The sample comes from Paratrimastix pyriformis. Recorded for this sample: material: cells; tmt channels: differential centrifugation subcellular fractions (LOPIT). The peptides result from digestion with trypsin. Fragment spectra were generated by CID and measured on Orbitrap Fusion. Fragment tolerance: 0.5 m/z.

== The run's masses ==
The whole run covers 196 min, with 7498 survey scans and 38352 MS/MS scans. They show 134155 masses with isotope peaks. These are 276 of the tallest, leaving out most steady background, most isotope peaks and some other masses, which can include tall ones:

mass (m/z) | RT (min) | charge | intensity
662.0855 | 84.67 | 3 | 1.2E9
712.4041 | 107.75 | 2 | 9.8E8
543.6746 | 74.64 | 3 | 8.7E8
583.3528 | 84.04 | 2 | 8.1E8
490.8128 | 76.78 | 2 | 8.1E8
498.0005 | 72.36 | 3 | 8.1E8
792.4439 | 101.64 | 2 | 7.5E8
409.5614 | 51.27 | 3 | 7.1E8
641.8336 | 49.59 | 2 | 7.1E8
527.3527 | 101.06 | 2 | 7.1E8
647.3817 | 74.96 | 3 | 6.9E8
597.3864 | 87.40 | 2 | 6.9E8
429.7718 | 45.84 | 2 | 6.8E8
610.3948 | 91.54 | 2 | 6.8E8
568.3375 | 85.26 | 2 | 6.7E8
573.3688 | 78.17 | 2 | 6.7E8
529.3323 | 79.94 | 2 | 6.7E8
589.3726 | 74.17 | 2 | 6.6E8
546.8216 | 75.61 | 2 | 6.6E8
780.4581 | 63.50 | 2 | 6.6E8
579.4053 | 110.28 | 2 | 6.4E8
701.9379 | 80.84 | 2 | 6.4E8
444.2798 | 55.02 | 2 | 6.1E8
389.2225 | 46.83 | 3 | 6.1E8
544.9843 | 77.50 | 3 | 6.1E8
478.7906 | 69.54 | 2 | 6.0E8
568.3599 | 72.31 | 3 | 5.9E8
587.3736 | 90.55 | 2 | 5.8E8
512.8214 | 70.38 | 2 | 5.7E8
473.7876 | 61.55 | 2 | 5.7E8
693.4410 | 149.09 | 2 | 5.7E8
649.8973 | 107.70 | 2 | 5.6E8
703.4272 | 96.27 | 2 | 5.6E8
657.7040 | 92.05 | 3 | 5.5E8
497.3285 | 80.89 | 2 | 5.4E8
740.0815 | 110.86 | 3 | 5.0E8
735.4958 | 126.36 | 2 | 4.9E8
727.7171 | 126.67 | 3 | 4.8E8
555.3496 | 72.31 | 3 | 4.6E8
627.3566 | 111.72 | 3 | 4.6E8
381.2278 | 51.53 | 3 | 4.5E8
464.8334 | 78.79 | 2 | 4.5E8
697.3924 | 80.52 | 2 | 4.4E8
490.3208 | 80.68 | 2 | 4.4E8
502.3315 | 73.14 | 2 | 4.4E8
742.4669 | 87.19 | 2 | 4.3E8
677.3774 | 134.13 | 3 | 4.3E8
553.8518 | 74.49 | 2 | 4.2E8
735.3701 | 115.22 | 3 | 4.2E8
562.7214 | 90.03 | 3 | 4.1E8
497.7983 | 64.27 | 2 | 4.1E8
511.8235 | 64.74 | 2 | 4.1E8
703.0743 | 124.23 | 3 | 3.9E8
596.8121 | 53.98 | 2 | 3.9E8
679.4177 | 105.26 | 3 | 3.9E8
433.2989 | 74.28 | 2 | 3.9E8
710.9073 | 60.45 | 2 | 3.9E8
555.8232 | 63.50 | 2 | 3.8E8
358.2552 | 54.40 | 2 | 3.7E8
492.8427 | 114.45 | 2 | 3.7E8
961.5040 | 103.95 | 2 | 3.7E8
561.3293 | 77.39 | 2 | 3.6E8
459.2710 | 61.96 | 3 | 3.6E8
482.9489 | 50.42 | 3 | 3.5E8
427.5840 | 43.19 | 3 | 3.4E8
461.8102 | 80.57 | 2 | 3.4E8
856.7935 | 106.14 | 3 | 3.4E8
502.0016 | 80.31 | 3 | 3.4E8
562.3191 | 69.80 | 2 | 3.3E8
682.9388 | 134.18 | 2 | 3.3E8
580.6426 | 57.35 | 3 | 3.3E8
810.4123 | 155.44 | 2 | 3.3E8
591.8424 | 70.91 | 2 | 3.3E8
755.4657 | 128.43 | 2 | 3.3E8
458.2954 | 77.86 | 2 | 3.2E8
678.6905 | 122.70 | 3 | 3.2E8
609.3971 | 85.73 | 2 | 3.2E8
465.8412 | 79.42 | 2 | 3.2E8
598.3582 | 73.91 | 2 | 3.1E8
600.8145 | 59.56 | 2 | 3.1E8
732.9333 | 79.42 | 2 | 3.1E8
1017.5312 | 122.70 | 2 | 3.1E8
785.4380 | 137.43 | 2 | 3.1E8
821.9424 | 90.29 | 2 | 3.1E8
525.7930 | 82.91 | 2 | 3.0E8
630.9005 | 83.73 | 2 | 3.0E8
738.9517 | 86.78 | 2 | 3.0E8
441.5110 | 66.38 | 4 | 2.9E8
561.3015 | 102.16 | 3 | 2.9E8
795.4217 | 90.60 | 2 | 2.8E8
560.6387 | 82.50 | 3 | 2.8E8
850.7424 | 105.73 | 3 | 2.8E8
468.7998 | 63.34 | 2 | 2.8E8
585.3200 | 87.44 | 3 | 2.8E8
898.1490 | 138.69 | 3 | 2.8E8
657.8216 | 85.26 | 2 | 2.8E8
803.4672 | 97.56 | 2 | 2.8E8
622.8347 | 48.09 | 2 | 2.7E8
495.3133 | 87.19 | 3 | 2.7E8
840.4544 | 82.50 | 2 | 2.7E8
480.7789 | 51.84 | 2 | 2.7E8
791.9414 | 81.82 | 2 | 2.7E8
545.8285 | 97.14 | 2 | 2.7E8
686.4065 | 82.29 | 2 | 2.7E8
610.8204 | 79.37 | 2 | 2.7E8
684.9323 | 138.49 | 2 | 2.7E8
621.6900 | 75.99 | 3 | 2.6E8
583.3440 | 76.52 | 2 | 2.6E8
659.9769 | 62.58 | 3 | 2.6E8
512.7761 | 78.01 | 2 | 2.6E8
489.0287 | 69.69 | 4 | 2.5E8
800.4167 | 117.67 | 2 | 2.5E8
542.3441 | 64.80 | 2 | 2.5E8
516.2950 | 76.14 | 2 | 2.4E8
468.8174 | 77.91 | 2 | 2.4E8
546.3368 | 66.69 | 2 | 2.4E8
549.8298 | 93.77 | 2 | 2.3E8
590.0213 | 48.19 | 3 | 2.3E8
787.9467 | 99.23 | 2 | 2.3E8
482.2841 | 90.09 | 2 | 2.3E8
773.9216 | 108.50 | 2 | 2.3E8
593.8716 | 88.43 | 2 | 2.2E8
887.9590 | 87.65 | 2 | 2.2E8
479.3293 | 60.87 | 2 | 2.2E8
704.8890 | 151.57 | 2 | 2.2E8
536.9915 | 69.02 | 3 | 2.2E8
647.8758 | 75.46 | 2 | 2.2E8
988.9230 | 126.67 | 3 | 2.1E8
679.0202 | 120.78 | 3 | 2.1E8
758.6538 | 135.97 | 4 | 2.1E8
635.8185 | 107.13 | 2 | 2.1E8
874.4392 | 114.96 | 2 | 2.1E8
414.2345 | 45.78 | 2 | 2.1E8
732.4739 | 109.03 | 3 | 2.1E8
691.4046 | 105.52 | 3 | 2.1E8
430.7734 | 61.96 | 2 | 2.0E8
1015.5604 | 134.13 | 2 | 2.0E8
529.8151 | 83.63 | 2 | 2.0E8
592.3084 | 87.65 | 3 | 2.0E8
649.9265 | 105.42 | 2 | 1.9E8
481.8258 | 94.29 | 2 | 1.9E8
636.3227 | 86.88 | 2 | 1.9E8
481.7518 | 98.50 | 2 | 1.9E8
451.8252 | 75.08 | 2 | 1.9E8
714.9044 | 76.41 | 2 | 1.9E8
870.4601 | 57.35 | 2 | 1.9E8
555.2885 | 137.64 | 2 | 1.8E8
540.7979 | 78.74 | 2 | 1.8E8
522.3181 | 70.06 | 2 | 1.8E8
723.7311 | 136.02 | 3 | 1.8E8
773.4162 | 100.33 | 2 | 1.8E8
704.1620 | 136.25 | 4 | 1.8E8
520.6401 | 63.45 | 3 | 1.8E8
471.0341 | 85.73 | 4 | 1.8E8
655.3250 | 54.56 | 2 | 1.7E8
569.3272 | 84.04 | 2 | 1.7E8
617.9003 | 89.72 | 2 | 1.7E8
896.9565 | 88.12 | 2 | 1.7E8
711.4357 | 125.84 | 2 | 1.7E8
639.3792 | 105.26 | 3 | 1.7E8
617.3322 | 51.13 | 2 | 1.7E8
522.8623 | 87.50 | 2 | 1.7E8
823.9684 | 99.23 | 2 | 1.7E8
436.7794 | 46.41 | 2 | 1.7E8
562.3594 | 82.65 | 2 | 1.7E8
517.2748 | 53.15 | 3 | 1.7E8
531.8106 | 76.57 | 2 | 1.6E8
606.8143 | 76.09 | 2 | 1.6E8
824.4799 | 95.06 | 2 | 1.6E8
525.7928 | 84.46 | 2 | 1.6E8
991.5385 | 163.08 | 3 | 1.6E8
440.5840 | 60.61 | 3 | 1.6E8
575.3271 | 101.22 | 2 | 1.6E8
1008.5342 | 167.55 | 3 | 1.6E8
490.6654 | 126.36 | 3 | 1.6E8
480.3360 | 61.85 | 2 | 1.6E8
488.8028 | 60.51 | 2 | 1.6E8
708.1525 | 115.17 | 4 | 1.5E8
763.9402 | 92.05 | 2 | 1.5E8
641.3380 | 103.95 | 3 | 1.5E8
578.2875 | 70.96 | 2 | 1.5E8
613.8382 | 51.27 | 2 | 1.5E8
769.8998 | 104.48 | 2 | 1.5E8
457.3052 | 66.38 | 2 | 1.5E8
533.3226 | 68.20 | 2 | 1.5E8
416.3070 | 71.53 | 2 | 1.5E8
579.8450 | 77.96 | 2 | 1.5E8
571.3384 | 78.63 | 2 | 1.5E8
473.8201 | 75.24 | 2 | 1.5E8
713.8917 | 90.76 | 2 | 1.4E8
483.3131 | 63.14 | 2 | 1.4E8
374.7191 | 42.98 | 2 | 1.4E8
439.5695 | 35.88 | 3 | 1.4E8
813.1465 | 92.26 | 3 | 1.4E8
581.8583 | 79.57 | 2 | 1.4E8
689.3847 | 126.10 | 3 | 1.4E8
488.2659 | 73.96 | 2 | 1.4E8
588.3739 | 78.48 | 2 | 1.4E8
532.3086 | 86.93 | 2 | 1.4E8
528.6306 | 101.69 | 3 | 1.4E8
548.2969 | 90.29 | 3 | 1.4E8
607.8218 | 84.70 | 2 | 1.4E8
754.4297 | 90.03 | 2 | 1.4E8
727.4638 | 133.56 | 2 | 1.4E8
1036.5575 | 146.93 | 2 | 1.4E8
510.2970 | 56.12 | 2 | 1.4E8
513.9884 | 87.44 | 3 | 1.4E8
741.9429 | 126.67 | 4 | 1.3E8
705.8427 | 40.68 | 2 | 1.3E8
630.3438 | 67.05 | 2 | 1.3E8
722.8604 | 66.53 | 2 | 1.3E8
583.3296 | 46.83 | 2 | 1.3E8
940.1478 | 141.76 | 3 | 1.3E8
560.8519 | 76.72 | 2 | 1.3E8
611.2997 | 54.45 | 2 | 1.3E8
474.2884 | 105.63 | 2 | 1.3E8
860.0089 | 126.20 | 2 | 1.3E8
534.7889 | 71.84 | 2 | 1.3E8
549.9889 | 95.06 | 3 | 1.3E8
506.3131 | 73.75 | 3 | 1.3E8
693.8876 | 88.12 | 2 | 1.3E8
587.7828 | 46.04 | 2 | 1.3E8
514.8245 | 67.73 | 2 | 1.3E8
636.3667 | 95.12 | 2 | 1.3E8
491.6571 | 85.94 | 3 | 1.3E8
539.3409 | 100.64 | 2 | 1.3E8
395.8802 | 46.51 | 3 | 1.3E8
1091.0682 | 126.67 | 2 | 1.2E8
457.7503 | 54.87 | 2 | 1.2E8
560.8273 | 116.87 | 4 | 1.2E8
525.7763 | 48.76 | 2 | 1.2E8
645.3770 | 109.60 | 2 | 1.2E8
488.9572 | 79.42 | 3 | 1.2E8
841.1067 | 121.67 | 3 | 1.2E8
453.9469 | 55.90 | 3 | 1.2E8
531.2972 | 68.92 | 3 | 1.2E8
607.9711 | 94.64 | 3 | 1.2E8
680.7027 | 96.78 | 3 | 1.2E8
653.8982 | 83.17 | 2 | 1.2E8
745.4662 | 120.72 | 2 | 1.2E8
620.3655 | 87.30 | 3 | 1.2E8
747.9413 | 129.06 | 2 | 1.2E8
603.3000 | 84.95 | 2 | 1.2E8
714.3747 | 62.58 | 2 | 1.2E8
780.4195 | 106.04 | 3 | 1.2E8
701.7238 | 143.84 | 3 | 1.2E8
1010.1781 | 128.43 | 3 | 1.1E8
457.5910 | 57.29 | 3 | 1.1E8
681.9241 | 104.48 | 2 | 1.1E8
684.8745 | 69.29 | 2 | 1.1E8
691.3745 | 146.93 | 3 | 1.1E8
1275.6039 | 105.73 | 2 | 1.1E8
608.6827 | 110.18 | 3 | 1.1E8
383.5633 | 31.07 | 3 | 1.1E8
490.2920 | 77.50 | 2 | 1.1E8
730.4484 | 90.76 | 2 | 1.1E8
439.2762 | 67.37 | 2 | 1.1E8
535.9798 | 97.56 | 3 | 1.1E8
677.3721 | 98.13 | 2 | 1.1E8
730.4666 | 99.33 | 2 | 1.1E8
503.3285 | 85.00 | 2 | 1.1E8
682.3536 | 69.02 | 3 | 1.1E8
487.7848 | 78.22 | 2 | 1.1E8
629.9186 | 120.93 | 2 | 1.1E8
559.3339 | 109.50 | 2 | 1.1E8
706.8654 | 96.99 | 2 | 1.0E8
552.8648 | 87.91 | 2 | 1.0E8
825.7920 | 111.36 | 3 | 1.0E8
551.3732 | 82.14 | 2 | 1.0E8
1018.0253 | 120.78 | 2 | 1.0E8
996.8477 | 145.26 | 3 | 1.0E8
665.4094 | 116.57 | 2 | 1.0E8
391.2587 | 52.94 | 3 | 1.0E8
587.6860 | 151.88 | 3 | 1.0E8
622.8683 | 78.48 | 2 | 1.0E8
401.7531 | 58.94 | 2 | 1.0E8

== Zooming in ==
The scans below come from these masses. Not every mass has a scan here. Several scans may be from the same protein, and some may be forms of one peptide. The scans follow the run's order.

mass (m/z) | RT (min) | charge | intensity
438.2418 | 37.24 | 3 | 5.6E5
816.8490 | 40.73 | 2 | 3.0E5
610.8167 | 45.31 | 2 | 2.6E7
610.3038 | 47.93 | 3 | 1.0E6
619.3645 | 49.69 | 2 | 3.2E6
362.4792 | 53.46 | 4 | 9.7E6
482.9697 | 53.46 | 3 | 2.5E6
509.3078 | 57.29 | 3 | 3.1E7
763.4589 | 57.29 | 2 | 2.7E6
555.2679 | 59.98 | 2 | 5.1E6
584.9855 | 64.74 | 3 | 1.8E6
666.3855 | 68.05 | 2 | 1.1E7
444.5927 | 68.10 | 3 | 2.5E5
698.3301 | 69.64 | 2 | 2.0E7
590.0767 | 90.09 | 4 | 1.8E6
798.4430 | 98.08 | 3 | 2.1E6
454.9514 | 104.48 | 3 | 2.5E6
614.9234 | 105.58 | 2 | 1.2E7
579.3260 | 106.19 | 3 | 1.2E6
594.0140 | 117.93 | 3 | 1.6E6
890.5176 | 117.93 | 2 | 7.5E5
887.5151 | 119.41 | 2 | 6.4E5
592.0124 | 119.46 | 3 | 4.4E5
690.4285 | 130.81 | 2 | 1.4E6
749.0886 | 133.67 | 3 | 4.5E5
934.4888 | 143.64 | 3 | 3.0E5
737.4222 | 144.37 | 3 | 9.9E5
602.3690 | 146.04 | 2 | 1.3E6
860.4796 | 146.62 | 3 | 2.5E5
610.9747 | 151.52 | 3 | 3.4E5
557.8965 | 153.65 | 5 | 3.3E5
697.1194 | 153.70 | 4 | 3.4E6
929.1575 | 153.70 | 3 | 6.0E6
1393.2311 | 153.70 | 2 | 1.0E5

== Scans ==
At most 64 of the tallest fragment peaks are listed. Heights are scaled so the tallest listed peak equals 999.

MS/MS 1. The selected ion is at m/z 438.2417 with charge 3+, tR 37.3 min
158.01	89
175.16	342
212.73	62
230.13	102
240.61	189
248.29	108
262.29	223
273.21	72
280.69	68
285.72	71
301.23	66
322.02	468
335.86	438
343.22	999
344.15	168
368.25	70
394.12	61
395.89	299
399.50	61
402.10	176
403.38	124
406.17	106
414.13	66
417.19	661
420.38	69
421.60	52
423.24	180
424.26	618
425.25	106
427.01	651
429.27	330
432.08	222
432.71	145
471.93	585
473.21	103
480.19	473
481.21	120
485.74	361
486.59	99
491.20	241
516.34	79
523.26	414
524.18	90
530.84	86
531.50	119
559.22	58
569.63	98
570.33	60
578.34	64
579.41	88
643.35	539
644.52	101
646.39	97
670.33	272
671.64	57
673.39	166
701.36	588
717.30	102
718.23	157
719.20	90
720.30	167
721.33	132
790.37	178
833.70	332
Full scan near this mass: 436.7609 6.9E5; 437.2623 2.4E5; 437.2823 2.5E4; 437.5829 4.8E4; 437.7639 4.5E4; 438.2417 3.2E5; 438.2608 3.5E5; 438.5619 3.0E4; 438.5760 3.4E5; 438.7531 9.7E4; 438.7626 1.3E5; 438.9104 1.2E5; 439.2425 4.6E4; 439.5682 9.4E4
Interpretation: [TMT6plex]-GHVFYHPAR
Confidence: very high
Annotated peaks:
y1: 175.16
y3: 343.22
y4: 480.19
y4(2+): 240.61
y5: 643.35
y5(2+): 322.02
y6: 790.37
y6(2+): 395.89
b2: 424.26
b2(2+): 212.73
b3: 523.26
b3(2+): 262.29
b4: 670.33
b4(2+): 335.86
b5(2+): 417.19
b6(2+): 485.74
b2-H2O: 406.17
b2 M+1: 425.25
y4 M+1: 481.21
b3 M+1: 524.18
y5 M+1: 644.52

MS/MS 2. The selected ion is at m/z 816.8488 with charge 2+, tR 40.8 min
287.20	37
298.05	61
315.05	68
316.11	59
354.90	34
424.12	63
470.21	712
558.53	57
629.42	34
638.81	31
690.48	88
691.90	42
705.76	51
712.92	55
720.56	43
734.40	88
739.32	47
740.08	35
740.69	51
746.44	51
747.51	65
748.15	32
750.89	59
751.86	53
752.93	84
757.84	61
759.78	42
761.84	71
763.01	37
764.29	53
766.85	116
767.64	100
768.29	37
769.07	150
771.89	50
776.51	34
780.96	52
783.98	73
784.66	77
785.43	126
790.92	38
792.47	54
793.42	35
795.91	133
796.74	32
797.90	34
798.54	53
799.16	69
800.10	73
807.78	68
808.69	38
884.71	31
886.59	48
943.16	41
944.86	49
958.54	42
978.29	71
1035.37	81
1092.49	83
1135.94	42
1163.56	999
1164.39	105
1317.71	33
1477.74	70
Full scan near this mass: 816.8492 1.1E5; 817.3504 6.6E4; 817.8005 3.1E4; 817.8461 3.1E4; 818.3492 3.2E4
Interpretation: [TMT6plex]-C[Carbamidomethyl]GTAAGAC[Carbamidomethyl]GGAPGC[Carbamidomethyl]H
Confidence: very high
Annotated peaks:
y4: 470.21
b5: 690.48
b6: 747.51
b8: 978.29
b9: 1035.37
b10: 1092.49
b11: 1163.56
b13: 1317.71
b14: 1477.74
y2-H2O: 298.05
b11 M+1: 1164.39

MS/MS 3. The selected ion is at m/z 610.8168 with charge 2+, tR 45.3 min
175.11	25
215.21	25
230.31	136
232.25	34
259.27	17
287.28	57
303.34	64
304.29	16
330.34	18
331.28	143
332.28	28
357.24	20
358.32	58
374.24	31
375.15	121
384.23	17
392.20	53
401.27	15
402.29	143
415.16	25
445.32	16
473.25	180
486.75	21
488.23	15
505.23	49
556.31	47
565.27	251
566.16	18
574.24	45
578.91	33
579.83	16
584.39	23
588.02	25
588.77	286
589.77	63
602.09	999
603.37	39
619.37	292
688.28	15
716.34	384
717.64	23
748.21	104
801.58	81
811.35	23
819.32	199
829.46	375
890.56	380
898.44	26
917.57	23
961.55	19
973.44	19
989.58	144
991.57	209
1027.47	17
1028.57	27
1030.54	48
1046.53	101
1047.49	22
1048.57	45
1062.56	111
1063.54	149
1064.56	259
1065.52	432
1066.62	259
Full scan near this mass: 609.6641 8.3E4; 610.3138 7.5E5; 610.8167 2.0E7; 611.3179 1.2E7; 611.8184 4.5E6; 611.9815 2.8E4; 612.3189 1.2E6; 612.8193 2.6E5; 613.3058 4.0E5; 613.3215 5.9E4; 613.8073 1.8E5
Interpretation: [TMT6plex]-TAAENIC[Carbamidomethyl]GR
Confidence: very high
Annotated peaks:
y1: 175.11
y2: 232.25
y3: 392.20
y4: 505.23
y5: 619.37
y6: 748.21
y7: 819.32
y8: 890.56
b1: 331.28
b2: 402.29
b3: 473.25
b5: 716.34
b6: 829.46
b7: 989.58
b8: 1046.53
y2-NH3: 215.21
b4-H2O: 584.39
b6-H2O: 811.35
b8-H2O: 1028.57
a1: 303.34
y3-NH3 or y6(2+): 375.15
precursor-H2O(2+): 602.09
b8 M+1: 1047.49

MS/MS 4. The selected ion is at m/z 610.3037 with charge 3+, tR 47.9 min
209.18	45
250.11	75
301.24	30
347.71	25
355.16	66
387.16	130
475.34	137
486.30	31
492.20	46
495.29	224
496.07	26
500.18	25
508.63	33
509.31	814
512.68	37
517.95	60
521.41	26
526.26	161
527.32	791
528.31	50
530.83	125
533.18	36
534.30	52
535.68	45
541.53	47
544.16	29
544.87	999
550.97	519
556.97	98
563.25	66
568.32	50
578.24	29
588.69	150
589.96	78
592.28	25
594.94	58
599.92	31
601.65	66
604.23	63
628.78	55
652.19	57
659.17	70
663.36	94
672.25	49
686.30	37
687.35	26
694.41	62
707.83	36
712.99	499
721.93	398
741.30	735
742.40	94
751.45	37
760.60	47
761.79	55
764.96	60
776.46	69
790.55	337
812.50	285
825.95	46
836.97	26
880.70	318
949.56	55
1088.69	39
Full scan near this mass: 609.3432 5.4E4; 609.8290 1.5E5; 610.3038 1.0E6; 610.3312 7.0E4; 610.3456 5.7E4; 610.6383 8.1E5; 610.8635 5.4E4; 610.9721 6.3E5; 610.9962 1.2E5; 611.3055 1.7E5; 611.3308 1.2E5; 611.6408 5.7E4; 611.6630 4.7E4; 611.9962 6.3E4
Interpretation: [TMT6plex]-APQPAGEHAPASVHAC[Carbamidomethyl]
Confidence: very high
Annotated peaks:
y2: 250.11
y3: 387.16
y4: 486.30
y7: 741.30
y8: 812.50
y9: 949.56
y9(2+): 475.34
y11(2+): 568.32
y15(2+): 764.96
b1: 301.24
b3: 526.26
b5: 694.41
b6: 751.45
b7: 880.70
b8(2+): 509.31
b9: 1088.69
b9(2+): 544.87
b13(2+): 721.93
b14(2+): 790.55
b14(3+): 527.32
b15(2+): 825.95
b15(3+): 550.97
y10-H2O(2+): 530.83
b12-H2O(2+): 663.36
b13-H2O(2+): 712.99
y7 M+1: 742.40

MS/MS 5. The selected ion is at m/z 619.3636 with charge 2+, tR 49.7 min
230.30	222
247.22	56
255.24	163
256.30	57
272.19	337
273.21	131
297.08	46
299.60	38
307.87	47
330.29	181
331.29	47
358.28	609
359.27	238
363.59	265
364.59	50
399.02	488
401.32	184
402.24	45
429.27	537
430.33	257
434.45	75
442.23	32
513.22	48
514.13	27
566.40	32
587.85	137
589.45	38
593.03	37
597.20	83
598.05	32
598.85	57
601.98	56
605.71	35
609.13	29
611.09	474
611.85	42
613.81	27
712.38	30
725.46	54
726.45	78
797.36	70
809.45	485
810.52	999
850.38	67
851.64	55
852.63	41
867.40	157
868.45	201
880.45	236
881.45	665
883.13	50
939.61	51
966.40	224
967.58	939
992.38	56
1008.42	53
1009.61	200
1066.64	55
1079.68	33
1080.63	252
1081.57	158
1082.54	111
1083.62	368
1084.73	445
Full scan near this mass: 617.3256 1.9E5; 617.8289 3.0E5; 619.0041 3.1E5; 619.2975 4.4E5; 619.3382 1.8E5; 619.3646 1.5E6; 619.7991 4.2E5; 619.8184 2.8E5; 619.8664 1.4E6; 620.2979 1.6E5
Interpretation: [TMT6plex]-QAPAQAAVPR
Confidence: very high
Annotated peaks:
y2: 272.19
y4: 442.23
y5: 513.22
y7: 712.38
y8: 809.45
y9: 880.45
b1: 358.28
b2: 429.27
b4: 597.20
b5: 725.46
b7: 867.40
b7-NH3: 850.38
a1: 330.29
a2: 401.32
b4 M+1: 598.05

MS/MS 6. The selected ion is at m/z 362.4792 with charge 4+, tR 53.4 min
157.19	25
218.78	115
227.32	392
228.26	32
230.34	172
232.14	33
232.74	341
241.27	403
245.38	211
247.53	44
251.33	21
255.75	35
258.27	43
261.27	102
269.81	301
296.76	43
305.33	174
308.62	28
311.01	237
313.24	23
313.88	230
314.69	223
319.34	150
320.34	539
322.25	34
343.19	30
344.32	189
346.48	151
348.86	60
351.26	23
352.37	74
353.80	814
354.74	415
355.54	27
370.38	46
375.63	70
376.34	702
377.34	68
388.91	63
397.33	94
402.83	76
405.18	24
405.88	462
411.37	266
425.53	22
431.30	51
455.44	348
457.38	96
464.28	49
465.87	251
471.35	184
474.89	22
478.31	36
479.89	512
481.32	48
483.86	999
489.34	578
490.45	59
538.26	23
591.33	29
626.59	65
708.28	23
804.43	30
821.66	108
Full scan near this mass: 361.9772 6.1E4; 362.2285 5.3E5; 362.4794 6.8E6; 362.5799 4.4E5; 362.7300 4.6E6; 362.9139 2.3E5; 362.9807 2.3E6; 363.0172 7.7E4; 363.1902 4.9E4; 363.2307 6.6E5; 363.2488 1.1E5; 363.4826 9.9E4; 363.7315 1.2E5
Interpretation: [TMT6plex]-NHGVALHLK[TMT6plex]
Confidence: very high
Annotated peaks:
y1: 376.34
y2: 489.34
y2(2+): 245.38
y3: 626.59
y3(2+): 313.88
y4(2+): 370.38
y5(2+): 405.88
y6(2+): 455.44
y7(2+): 483.86
b1: 344.32
b2: 481.32
b2(2+): 241.27
b3: 538.26
b3(2+): 269.81
b4(2+): 319.34
b6: 821.66
b6(2+): 411.37
b7(2+): 479.89
b7(3+): 320.34
b2-NH3: 464.28
y1 M+1: 377.34
y2 M+1: 490.45

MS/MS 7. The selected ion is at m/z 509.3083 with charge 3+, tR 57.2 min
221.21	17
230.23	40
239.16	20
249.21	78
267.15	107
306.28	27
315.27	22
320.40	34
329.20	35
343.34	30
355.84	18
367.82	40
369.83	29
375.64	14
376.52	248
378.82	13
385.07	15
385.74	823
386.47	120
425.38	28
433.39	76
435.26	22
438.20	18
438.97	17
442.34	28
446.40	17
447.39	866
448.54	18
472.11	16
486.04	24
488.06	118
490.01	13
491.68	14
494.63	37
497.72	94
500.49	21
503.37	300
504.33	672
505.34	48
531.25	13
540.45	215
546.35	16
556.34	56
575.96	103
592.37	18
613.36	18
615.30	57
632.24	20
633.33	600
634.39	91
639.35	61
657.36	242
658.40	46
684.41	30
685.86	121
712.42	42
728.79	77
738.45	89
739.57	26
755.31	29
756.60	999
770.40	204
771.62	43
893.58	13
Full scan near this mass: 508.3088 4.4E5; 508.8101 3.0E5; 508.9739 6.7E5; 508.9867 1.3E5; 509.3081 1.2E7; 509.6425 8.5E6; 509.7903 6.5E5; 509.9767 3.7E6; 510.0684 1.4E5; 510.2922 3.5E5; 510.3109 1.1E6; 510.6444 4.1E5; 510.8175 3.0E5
Interpretation: [TMT6plex]-IVNTVHEGAK[TMT6plex]
Confidence: very high
Annotated peaks:
y3: 504.33
y4: 633.33
y5: 770.40
y5(2+): 385.74
y6(2+): 435.26
b1: 343.34
b2: 442.34
b3: 556.34
b4: 657.36
b5: 756.60
b8(2+): 540.45
b9(2+): 575.96
y4-H2O: 615.30
b4-H2O: 639.35
b5-H2O: 738.45
a1: 315.27
y2 or b6(2+): 447.39
precursor-H2O(3+): 503.37
y3 M+1: 505.34
y4 M+1: 634.39
b4 M+1: 658.40
b5-H2O M+1: 739.57

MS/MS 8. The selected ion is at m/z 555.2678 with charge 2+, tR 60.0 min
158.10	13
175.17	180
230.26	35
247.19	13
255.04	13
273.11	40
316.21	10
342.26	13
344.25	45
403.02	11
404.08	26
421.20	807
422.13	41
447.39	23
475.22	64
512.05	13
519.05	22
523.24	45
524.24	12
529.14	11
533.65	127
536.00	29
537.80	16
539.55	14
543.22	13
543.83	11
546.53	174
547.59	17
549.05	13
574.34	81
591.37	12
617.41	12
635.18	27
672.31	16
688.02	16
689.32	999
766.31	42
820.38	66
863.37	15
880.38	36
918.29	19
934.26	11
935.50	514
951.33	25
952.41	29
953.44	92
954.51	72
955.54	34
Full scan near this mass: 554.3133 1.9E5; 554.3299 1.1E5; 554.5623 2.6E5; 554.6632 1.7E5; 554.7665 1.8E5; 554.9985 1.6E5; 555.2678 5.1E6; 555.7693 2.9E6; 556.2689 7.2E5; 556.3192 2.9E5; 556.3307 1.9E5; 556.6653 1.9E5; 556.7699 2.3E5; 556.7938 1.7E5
Interpretation: [TMT6plex]-NMVDMDR
Confidence: very high
Annotated peaks:
y1: 175.17
y3: 421.20
y5: 635.18
y6: 766.31
b1: 344.25
b2: 475.22
b3: 574.34
b4: 689.32
b5: 820.38
b6: 935.50
y2-NH3: 273.11
y3-NH3: 404.08
a2: 447.39
precursor-H2O(2+): 546.53
y3 M+1: 422.13

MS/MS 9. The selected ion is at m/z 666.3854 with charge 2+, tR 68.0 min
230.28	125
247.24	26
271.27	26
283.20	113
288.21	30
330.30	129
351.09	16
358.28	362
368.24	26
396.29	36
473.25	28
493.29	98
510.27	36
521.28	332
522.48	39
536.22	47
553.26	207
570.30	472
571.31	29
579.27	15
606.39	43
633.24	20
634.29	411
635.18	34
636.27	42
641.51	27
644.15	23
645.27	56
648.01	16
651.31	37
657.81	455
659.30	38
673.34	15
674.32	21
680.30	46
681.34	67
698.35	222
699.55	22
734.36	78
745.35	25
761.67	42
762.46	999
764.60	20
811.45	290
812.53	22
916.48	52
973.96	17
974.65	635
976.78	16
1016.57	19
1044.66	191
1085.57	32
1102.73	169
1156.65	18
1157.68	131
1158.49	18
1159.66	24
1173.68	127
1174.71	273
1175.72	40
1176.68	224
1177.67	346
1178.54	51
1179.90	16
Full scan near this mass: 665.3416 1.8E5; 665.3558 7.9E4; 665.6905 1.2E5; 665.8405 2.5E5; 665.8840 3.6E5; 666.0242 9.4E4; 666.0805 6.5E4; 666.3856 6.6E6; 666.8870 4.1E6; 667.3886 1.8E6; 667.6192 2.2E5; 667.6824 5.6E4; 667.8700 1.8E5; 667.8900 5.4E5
Interpretation: [TMT6plex]-QYIQPGQIR
Confidence: very high
Annotated peaks:
y2: 288.21
y4: 473.25
y5: 570.30
y6: 698.35
y7: 811.45
y8: 974.65
b1: 358.28
b2: 521.28
b3: 634.29
b4: 762.46
b6: 916.48
b7: 1044.66
b8: 1157.68
y5-NH3: 553.26
y6-NH3: 681.34
b4-NH3: 745.35
a1: 330.30
a2: 493.29
a3: 606.39
y5 M+1: 571.31
b3 M+1: 635.18
y7 M+1: 812.53
b8 M+1: 1158.49

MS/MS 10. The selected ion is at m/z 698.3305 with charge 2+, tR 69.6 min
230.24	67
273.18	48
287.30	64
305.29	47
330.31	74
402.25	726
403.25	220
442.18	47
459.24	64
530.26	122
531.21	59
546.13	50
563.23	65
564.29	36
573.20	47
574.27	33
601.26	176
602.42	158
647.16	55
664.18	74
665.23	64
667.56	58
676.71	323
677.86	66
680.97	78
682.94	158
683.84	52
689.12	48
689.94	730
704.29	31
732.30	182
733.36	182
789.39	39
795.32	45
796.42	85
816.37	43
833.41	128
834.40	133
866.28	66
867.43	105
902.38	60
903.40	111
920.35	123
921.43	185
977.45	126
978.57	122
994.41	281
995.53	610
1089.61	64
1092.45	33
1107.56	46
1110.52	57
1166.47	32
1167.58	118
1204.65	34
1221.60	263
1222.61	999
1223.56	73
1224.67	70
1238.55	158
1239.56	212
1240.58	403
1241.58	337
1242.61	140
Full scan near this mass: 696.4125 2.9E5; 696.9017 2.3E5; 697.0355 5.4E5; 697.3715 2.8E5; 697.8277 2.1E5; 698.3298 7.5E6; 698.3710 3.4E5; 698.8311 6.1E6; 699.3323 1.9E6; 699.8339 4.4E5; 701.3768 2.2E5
Interpretation: [TMT6plex]-GDQAMTSWDR
Confidence: very high
Annotated peaks:
y4: 563.23
y5: 664.18
y6: 795.32
y7: 866.28
y8: 994.41
b1: 287.30
b2: 402.25
b3: 530.26
b4: 601.26
b5: 732.30
b6: 833.41
b7: 920.35
b9: 1221.60
y2-NH3: 273.18
y3-NH3: 459.24
y5-NH3: 647.16
y8-NH3: 977.45
y9-NH3: 1092.45
b6-NH3: 816.37
b7-H2O: 902.38
b7-NH3: 903.40
b8-NH3: 1089.61
a4: 573.20
a5: 704.29
b2 M+1: 403.25

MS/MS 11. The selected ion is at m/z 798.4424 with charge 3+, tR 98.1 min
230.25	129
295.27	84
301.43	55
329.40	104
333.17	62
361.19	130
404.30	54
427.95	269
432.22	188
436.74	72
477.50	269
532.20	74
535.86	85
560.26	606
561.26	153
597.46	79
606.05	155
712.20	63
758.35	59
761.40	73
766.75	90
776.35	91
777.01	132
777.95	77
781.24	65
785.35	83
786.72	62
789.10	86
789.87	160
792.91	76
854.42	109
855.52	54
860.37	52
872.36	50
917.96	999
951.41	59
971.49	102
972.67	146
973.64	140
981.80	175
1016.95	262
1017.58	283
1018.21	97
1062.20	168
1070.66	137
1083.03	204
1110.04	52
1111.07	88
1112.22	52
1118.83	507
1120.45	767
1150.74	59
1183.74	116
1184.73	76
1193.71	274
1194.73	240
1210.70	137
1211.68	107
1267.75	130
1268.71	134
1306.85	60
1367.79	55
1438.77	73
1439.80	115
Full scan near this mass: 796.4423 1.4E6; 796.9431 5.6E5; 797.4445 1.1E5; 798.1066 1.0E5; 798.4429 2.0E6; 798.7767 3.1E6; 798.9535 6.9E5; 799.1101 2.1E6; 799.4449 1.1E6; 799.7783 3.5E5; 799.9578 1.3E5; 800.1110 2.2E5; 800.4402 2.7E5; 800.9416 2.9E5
Interpretation: [TMT6plex]-MAQPQSVVLPVMQQAQRPR
Confidence: very high
Annotated peaks:
y10: 1210.70
y10(2+): 606.05
y12(2+): 712.20
y13(2+): 761.40
y16(2+): 917.96
y17(2+): 981.80
y18(2+): 1016.95
b1: 361.19
b2: 432.22
b3: 560.26
b4(2+): 329.40
b5: 785.35
b6: 872.36
b7: 971.49
b8: 1070.66
b8(2+): 535.86
b9: 1183.74
b18(2+): 1110.04
y17-H2O(2+): 972.67
b6-H2O: 854.42
a1: 333.17
a3: 532.20
b3 M+1: 561.26
b6-H2O M+1: 855.52
b9 M+1: 1184.73
y10 M+1: 1211.68

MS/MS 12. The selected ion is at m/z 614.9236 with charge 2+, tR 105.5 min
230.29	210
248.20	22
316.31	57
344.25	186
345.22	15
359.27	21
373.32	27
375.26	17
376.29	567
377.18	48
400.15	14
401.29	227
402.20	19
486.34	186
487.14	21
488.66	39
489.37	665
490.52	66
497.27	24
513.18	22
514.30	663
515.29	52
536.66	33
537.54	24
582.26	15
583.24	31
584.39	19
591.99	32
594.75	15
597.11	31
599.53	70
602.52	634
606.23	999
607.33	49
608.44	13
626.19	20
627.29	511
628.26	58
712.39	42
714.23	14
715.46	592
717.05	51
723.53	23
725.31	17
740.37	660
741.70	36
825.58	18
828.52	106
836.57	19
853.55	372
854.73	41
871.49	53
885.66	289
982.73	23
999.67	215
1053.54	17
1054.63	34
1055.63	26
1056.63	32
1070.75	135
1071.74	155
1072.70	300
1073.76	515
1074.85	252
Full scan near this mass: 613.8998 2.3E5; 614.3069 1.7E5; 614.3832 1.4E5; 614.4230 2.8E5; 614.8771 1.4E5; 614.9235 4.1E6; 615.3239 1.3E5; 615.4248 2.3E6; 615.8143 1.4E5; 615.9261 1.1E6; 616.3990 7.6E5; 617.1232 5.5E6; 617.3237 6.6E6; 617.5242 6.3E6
Interpretation: [TMT6plex]-NGLLIIK[TMT6plex]
Confidence: very high
Annotated peaks:
y1: 376.29
y2: 489.37
y3: 602.52
y4: 715.46
y5: 828.52
y6: 885.66
b1: 344.25
b2: 401.29
b3: 514.30
b4: 627.29
b5: 740.37
b6: 853.55
y1-NH3: 359.27
b3-NH3: 497.27
b5-NH3: 723.53
a1: 316.31
a2: 373.32
a3: 486.34
a5: 712.39
precursor-H2O(2+): 606.23
y1 M+1: 377.18
b2 M+1: 402.20
y2 M+1: 490.52
b3 M+1: 515.29
b4 M+1: 628.26
b6 M+1: 854.73

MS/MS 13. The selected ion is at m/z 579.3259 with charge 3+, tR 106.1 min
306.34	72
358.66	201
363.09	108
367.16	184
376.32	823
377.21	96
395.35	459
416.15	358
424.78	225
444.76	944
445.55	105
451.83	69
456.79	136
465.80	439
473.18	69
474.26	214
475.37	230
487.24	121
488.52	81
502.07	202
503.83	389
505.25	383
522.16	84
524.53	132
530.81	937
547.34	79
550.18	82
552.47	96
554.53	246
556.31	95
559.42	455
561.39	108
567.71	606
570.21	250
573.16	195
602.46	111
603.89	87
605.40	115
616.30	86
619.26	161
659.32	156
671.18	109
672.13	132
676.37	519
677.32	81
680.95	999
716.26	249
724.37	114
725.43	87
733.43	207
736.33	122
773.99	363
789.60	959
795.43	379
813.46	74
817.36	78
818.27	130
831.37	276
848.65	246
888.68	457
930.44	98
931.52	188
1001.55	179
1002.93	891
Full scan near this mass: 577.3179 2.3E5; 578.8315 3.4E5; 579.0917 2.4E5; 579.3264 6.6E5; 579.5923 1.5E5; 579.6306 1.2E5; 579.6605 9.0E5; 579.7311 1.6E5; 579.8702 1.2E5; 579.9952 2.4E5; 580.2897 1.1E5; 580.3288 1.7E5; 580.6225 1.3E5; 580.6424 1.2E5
Interpretation: [TMT6plex]-AVEFIVDGGNEK[TMT6plex]
Confidence: very high
Annotated peaks:
y1: 376.32
y2: 505.25
y3: 619.26
y5: 733.43
y6: 848.65
y6(2+): 424.78
y7(2+): 474.26
b5: 789.60
b6: 888.68
b6(2+): 444.76
b9(2+): 559.42
b10(2+): 616.30
b11(2+): 680.95
y8(2+) or b8(2+): 530.81
y4 or b4: 676.37
y1 M+1: 377.21

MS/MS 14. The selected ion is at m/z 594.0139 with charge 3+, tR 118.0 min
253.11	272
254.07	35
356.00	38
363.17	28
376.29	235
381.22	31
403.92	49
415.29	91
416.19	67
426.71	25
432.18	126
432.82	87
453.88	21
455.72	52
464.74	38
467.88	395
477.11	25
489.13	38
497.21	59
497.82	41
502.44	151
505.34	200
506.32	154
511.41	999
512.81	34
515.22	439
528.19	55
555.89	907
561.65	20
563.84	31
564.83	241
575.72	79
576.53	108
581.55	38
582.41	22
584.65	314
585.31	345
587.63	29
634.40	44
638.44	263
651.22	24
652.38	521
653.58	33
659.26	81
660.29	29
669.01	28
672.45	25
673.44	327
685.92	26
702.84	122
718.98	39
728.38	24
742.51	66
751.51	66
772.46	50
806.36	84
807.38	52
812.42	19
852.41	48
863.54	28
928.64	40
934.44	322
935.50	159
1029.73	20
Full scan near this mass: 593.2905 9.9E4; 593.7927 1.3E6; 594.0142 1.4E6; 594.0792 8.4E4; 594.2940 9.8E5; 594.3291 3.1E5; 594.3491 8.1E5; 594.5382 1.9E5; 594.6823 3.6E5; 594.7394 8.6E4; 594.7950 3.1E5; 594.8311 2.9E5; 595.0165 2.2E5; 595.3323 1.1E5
Interpretation: [TMT6plex]-LNEAASITVFEK[TMT6plex]
Confidence: high
Annotated peaks:
y1: 376.29
y2: 505.34
y2(2+): 253.11
y3: 652.38
y4: 751.51
y5: 852.41
b5: 728.38
b7: 928.64
b7(2+): 464.74
b8: 1029.73
b8(2+): 515.22
b9(2+): 564.83
b10(2+): 638.44
b11(2+): 702.84
y3-H2O: 634.40
b9-H2O(2+): 555.89

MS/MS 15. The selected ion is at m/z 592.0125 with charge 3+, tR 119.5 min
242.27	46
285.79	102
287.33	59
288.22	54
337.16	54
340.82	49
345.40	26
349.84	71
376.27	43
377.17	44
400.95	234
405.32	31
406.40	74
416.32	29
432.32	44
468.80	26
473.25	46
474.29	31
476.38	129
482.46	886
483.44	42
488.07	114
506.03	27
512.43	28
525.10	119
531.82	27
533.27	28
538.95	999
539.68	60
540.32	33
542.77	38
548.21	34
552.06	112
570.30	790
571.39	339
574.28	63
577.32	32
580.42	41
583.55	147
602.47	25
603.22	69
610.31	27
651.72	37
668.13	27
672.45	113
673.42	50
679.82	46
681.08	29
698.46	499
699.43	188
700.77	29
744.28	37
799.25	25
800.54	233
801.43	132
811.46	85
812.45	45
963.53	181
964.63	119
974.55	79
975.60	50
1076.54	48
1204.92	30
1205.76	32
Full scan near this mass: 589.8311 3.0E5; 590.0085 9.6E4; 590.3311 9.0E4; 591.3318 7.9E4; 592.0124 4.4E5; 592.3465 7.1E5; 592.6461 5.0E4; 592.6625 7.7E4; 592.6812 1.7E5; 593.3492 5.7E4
Against scan 9, this peptide measures about 442.26 Da heavier. Shared peaks include that scan's y4, y5, y6, y7 and y8. Moved by the same mass: scan 9's b1 to 800.54 (b5 here), b2 to 963.53 (b6 here).
Interpretation: [TMT6plex]-FVPVQYIQPGQIR
Confidence: very high
Annotated peaks:
y3: 416.32
y4: 473.25
y5: 570.30
y5(2+): 285.79
y6: 698.46
y6(2+): 349.84
y7: 811.46
y7(2+): 406.40
y8: 974.55
y8(2+): 488.07
y9(2+): 552.06
b1: 377.17
b2: 476.38
b4: 672.45
b5: 800.54
b5(2+): 400.95
b6: 963.53
b6(2+): 482.46
b7(2+): 538.95
y5 M+1: 571.39
b4 M+1: 673.42
b5 M+1: 801.43
y7 M+1: 812.45
b6 M+1: 964.63
y8 M+1: 975.60

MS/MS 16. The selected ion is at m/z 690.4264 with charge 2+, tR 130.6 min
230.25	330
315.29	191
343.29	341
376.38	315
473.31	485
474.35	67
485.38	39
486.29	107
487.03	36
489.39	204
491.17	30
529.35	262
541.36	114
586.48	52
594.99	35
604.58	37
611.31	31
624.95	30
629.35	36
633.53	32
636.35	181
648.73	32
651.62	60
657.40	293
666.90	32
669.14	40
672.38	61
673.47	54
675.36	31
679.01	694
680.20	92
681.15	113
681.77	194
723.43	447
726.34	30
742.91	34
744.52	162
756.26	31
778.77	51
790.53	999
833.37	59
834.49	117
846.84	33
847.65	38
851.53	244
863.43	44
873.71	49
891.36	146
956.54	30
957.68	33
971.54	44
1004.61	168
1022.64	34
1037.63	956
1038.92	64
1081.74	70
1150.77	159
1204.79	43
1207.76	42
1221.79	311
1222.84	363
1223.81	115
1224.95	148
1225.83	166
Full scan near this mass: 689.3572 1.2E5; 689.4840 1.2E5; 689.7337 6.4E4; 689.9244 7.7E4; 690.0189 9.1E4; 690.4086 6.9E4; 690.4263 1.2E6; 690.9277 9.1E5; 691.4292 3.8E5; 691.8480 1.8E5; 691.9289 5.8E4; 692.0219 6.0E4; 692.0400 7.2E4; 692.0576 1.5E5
Interpretation: [TMT6plex]-IWQSFLK[TMT6plex]
Confidence: very high
Annotated peaks:
y1: 376.38
y2: 489.39
y3: 636.35
y4: 723.43
y5: 851.53
y6: 1037.63
b1: 343.29
b2: 529.35
b3: 657.40
b4: 744.52
b6: 1004.61
y5-NH3: 834.49
b4-H2O: 726.34
a1: 315.29
a3: 629.35
precursor-H2O(2+): 681.77

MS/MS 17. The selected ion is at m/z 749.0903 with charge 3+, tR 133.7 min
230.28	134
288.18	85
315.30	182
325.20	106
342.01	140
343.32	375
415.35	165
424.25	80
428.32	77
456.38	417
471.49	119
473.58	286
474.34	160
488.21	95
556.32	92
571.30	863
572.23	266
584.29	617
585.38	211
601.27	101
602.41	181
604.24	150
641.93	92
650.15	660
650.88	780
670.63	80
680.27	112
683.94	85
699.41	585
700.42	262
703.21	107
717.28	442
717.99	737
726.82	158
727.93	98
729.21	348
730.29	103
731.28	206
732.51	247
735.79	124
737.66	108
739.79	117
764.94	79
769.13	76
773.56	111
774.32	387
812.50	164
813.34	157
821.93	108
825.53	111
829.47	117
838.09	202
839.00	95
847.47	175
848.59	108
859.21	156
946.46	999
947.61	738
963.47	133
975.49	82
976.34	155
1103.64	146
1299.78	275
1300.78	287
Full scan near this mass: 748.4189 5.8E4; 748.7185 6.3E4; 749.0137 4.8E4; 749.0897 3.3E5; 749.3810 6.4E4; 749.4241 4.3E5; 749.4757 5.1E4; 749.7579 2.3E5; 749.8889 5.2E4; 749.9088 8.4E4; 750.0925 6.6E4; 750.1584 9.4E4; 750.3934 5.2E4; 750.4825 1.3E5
Interpretation: [TMT6plex]-IAAQSFVPVQYIQPGQ[Deamidated]IR
Confidence: high
Annotated peaks:
y2: 288.18
y5: 571.30
y6: 699.41
y7: 812.50
y8: 975.49
y9: 1103.64
y11: 1299.78
y11(2+): 650.15
y13(2+): 773.56
b1: 343.32
b6: 847.47
b6(2+): 424.25
b7: 946.46
b11(2+): 717.28
b12(2+): 774.32
b13(2+): 838.09
a1: 315.30
y5 M+1: 572.23
b6 M+1: 848.59
b7 M+1: 947.61

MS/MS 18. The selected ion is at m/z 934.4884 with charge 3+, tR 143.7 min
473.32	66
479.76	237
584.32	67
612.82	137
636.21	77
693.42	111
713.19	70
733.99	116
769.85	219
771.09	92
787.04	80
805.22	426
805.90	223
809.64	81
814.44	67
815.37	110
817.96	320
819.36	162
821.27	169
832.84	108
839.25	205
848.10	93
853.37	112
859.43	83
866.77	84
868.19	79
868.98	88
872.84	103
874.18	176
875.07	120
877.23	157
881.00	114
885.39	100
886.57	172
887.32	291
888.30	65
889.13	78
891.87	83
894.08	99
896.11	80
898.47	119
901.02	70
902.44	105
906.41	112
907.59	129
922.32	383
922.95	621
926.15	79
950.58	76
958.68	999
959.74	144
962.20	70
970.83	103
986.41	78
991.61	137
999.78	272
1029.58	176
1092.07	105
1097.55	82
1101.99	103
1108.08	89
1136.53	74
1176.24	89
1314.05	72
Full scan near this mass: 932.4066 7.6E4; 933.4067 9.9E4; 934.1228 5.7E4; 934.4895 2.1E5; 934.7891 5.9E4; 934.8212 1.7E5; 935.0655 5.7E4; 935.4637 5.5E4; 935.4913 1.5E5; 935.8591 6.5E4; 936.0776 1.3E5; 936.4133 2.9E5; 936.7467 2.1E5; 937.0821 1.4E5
Interpretation: [TMT6plex]-M[Oxidation]TVYDLEQAELAYAPPFSGPK[TMT6plex]
Confidence: low
Annotated peaks:
y2: 473.32
y7: 958.68
y7(2+): 479.76
y8: 1029.58
y14(2+): 853.37
b7: 1097.55
b10(2+): 713.19
b11(2+): 769.85
b12(2+): 805.22
b13(2+): 887.32
b14(2+): 922.95
b18(2+): 1136.53
b6-H2O: 950.58
b15-H2O(2+): 962.20
y7 M+1: 959.74

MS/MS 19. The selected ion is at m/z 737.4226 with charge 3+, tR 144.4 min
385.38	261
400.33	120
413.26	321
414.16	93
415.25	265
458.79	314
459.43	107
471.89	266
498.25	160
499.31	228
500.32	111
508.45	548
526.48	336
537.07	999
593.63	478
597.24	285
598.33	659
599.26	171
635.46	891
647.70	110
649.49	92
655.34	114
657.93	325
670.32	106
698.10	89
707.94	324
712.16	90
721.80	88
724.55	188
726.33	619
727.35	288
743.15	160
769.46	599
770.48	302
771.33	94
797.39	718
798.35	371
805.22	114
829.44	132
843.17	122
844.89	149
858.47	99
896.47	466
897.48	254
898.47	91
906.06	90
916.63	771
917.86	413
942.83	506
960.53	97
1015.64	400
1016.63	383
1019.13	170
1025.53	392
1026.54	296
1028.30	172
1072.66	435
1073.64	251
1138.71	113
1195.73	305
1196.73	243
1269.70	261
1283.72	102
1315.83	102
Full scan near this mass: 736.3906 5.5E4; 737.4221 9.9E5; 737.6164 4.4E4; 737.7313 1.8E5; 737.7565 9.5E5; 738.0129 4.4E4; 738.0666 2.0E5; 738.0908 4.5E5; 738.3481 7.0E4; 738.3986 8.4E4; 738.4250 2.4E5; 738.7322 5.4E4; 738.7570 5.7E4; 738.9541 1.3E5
Interpretation: [TMT6plex]-AVVVGGGFVGLEVAEALTHR
Confidence: very high
Annotated peaks:
y3: 413.26
y4: 526.48
y5: 597.24
y6: 726.33
y7: 797.39
y8: 896.47
y9: 1025.53
y10: 1138.71
y11: 1195.73
y13(2+): 721.80
y18(2+): 906.06
b2: 400.33
b3: 499.31
b5: 655.34
b7: 769.46
b8: 916.63
b9: 1015.64
b10: 1072.66
b10(2+): 537.07
b11(2+): 593.63
b12(2+): 657.93
b14(2+): 743.15
b16(2+): 843.17
y11(2+) or b4: 598.33
y3 M+1: 414.16
y6 M+1: 727.35
b7 M+1: 770.48
y7 M+1: 798.35
y8 M+1: 897.48
y9 M+1: 1026.54
b10 M+1: 1073.64
y11 M+1: 1196.73

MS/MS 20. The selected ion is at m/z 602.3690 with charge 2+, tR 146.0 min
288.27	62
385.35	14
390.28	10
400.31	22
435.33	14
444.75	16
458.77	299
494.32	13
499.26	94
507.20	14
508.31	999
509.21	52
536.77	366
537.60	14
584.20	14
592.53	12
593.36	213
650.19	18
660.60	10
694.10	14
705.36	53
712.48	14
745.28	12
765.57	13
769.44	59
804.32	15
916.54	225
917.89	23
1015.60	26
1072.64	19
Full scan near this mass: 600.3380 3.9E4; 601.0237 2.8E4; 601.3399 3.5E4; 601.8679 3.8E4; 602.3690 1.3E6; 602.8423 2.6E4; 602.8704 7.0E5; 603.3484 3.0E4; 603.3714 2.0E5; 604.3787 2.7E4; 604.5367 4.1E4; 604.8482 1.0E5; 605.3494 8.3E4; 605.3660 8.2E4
Relative to scan 19, the neutral mass is about 1006.52 Da lighter. The peaks in common include that scan's b2, b3, b7, b8, b9 and b10.
Interpretation: [TMT6plex]-AVVVGGGFVGL
Confidence: very high
Annotated peaks:
y3: 288.27
y8: 705.36
b2: 400.31
b3: 499.26
b6: 712.48
b7: 769.44
b8: 916.54
b9: 1015.60
b10: 1072.64
precursor-H2O(2+): 593.36

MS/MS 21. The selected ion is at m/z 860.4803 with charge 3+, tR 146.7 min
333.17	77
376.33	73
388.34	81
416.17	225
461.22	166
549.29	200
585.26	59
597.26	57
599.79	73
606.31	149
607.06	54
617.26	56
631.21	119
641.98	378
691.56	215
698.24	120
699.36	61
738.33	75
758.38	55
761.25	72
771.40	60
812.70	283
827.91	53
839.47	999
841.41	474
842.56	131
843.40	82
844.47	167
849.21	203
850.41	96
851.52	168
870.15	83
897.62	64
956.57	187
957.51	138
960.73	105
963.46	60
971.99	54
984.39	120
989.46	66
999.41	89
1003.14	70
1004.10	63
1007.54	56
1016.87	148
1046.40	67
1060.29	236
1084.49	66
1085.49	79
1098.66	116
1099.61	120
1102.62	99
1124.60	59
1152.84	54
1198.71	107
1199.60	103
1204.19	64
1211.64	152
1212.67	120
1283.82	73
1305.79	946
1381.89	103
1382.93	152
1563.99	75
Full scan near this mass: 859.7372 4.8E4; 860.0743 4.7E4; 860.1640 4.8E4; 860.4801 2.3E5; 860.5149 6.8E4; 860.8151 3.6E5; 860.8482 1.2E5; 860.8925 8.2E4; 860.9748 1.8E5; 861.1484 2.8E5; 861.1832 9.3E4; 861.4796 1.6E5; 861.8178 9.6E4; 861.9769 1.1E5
Interpretation: [TMT6plex]-EILLN[Deamidated]GEVIAVNQDPLGIQGTR
Confidence: moderate
Annotated peaks:
y3: 333.17
y4: 461.22
y6: 631.21
y8: 841.41
y9: 956.57
y10: 1084.49
y11: 1198.71
y11(2+): 599.79
b3: 585.26
b4: 698.24
b7: 999.41
b8: 1098.66
b9: 1211.64
b9(2+): 606.31
b10(2+): 641.98
b11: 1381.89
b11(2+): 691.56
b13(2+): 812.70
b14(2+): 870.15
b18(2+): 1060.29
b20(2+): 1152.84
b4 M+1: 699.36
y8 M+1: 842.56
y9 M+1: 957.51
b9 M+1: 1212.67

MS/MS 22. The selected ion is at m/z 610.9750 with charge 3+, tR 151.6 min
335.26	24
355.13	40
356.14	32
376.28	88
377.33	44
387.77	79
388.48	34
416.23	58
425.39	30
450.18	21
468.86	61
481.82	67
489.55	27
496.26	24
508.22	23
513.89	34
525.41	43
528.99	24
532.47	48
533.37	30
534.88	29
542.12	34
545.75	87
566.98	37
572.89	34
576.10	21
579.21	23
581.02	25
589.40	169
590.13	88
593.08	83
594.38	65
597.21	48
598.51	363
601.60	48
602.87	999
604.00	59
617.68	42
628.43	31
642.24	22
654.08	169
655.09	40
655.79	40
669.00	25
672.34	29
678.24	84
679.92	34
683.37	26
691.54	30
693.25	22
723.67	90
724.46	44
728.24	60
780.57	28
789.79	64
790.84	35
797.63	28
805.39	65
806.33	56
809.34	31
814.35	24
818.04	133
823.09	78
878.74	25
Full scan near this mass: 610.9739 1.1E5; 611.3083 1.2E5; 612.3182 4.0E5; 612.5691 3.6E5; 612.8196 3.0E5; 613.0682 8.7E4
Interpretation: [TMT6plex]-YDALLMQLGFDC[Carbamidomethyl]R
Confidence: moderate
Annotated peaks:
y3: 450.18
y4: 597.21
y5: 654.08
b2: 508.22
b5: 805.39
b8(2+): 589.40
y5 M+1: 655.09

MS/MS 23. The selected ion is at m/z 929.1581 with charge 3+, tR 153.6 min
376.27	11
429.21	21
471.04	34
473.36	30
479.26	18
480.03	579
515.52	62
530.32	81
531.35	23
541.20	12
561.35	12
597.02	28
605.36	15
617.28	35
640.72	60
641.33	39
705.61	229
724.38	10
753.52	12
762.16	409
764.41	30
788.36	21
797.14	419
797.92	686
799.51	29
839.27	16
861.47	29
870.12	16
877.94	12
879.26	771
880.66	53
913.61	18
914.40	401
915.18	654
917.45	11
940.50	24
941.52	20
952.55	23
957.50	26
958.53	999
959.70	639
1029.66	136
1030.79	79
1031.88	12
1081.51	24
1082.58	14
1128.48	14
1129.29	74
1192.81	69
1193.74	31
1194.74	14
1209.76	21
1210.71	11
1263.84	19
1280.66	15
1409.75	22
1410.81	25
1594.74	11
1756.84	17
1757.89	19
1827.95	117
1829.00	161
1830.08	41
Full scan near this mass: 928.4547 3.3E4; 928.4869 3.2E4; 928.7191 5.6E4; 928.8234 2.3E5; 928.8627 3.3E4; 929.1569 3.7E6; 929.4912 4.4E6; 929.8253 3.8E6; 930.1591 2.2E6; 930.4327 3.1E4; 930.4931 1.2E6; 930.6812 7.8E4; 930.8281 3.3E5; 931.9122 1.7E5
Interpretation: [TMT6plex]-MTVYDLEQAELAYAPPFSGPK[TMT6plex]
Confidence: very high
Annotated peaks:
y2: 473.36
y3: 530.32
y4: 617.28
y5: 764.41
y6: 861.47
y7: 958.53
y7(2+): 480.03
y8: 1029.66
y8(2+): 515.52
y9: 1192.81
y9(2+): 597.02
b3: 561.35
b6: 952.55
b7: 1081.51
b8: 1209.76
b9: 1280.66
b10: 1409.75
b10(2+): 705.61
b11(2+): 762.16
b12(2+): 797.14
b13: 1756.84
b13(2+): 879.26
b14: 1827.95
b14(2+): 914.40
y7-H2O: 940.50
b12-H2O(2+): 788.36
y3 M+1: 531.35
y7 M+1: 959.70
y8 M+1: 1030.79
b7 M+1: 1082.58
y9 M+1: 1193.74
b8 M+1: 1210.71
b13 M+1: 1757.89
b14 M+1: 1829.00

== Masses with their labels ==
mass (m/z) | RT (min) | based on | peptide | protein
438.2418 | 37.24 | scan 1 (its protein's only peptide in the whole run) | [TMT6plex]-GHVFYHPAR | Transcription factor (A0ABQ8UVB9) (rests on one peptide)
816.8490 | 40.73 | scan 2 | [TMT6plex]-C[Carbamidomethyl]GTAAGAC[Carbamidomethyl]GGAPGC[Carbamidomethyl]H | Coenzyme A disulfide reductase (A0ABQ8U5N0)
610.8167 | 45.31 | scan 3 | [TMT6plex]-TAAENIC[Carbamidomethyl]GR | Coenzyme A disulfide reductase (A0ABQ8U5N0)
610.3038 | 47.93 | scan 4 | [TMT6plex]-APQPAGEHAPASVHAC[Carbamidomethyl] | Coenzyme A disulfide reductase (A0ABQ8U5N0)
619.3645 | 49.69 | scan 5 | [TMT6plex]-QAPAQAAVPR | Uncharacterized protein (A0ABQ8UHU9)
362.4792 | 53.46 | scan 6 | [TMT6plex]-NHGVALHLK[TMT6plex] | Coenzyme A disulfide reductase (A0ABQ8U5N0)
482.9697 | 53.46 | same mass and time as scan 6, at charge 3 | [TMT6plex]-NHGVALHLK[TMT6plex] | Coenzyme A disulfide reductase (A0ABQ8U5N0)
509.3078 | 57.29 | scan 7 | [TMT6plex]-IVNTVHEGAK[TMT6plex] | Coenzyme A disulfide reductase (A0ABQ8U5N0)
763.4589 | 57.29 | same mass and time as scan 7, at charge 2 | [TMT6plex]-IVNTVHEGAK[TMT6plex] | Coenzyme A disulfide reductase (A0ABQ8U5N0)
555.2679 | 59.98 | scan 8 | [TMT6plex]-NMVDMDR | Coenzyme A disulfide reductase (A0ABQ8U5N0)
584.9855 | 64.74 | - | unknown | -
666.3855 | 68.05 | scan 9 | [TMT6plex]-QYIQPGQIR | Uncharacterized protein (A0ABQ8UHU9)
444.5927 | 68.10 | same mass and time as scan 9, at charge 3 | [TMT6plex]-QYIQPGQIR | Uncharacterized protein (A0ABQ8UHU9)
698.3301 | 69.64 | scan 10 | [TMT6plex]-GDQAMTSWDR | Coenzyme A disulfide reductase (A0ABQ8U5N0)
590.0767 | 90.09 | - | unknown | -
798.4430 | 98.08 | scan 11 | [TMT6plex]-MAQPQSVVLPVMQQAQRPR | Uncharacterized protein (A0ABQ8UHU9)
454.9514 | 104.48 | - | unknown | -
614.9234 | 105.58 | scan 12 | [TMT6plex]-NGLLIIK[TMT6plex] | Coenzyme A disulfide reductase (A0ABQ8U5N0)
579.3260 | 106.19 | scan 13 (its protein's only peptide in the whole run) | [TMT6plex]-AVEFIVDGGNEK[TMT6plex] | COMMD2 protein (A0ABQ8UFY5) (rests on one peptide)
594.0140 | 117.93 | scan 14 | [TMT6plex]-LNEAASITVFEK[TMT6plex] | Coenzyme A disulfide reductase (A0ABQ8U5N0)
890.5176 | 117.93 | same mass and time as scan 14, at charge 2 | [TMT6plex]-LNEAASITVFEK[TMT6plex] | Coenzyme A disulfide reductase (A0ABQ8U5N0)
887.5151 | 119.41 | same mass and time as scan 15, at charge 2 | [TMT6plex]-FVPVQYIQPGQIR | Uncharacterized protein (A0ABQ8UHU9)
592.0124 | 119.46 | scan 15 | [TMT6plex]-FVPVQYIQPGQIR | Uncharacterized protein (A0ABQ8UHU9)
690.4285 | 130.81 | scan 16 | [TMT6plex]-IWQSFLK[TMT6plex] | Alpha-galactosidase (A0ABQ8UT85)
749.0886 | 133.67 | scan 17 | [TMT6plex]-IAAQSFVPVQYIQPGQ[Deamidated]IR | Uncharacterized protein (A0ABQ8UHU9)
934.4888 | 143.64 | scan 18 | [TMT6plex]-M[Oxidation]TVYDLEQAELAYAPPFSGPK[TMT6plex] (uncertain) | Coenzyme A disulfide reductase (A0ABQ8U5N0), if the peptide is right
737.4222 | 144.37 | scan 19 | [TMT6plex]-AVVVGGGFVGLEVAEALTHR | Coenzyme A disulfide reductase (A0ABQ8U5N0)
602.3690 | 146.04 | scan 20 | [TMT6plex]-AVVVGGGFVGL | Coenzyme A disulfide reductase (A0ABQ8U5N0)
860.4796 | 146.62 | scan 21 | [TMT6plex]-EILLN[Deamidated]GEVIAVNQDPLGIQGTR (uncertain) | Alpha-galactosidase (A0ABQ8UT85), if the peptide is right
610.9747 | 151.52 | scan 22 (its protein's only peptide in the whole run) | [TMT6plex]-YDALLMQLGFDC[Carbamidomethyl]R (uncertain) | SET and MYND domain-containing protein (A0ABQ8UHS7), if the peptide is right (rests on one peptide)
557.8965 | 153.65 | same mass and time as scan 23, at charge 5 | [TMT6plex]-MTVYDLEQAELAYAPPFSGPK[TMT6plex] | Coenzyme A disulfide reductase (A0ABQ8U5N0)
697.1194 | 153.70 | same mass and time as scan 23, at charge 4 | [TMT6plex]-MTVYDLEQAELAYAPPFSGPK[TMT6plex] | Coenzyme A disulfide reductase (A0ABQ8U5N0)
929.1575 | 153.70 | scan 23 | [TMT6plex]-MTVYDLEQAELAYAPPFSGPK[TMT6plex] | Coenzyme A disulfide reductase (A0ABQ8U5N0)
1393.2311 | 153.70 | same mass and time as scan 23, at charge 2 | [TMT6plex]-MTVYDLEQAELAYAPPFSGPK[TMT6plex] | Coenzyme A disulfide reductase (A0ABQ8U5N0)

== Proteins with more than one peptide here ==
- Scans 2, 3, 4, 6, 7, 8, 10, 12, 14, 19, 20 and 23: 12 peptides of Coenzyme A disulfide reductase (PAPYR_10563, A0ABQ8U5N0). These scans cover residues 27-38, 61-67, 139-175, 265-273, 372-380, 477-497, 513-522 and 617-647 of its 647 residues. Scan 18 may belong here too.
- Scans 5, 9, 11, 15 and 17: 5 peptides of Uncharacterized protein (PAPYR_5337, A0ABQ8UHU9). These scans cover residues 65-82, 134-143 and 170-188 of its 212 residues.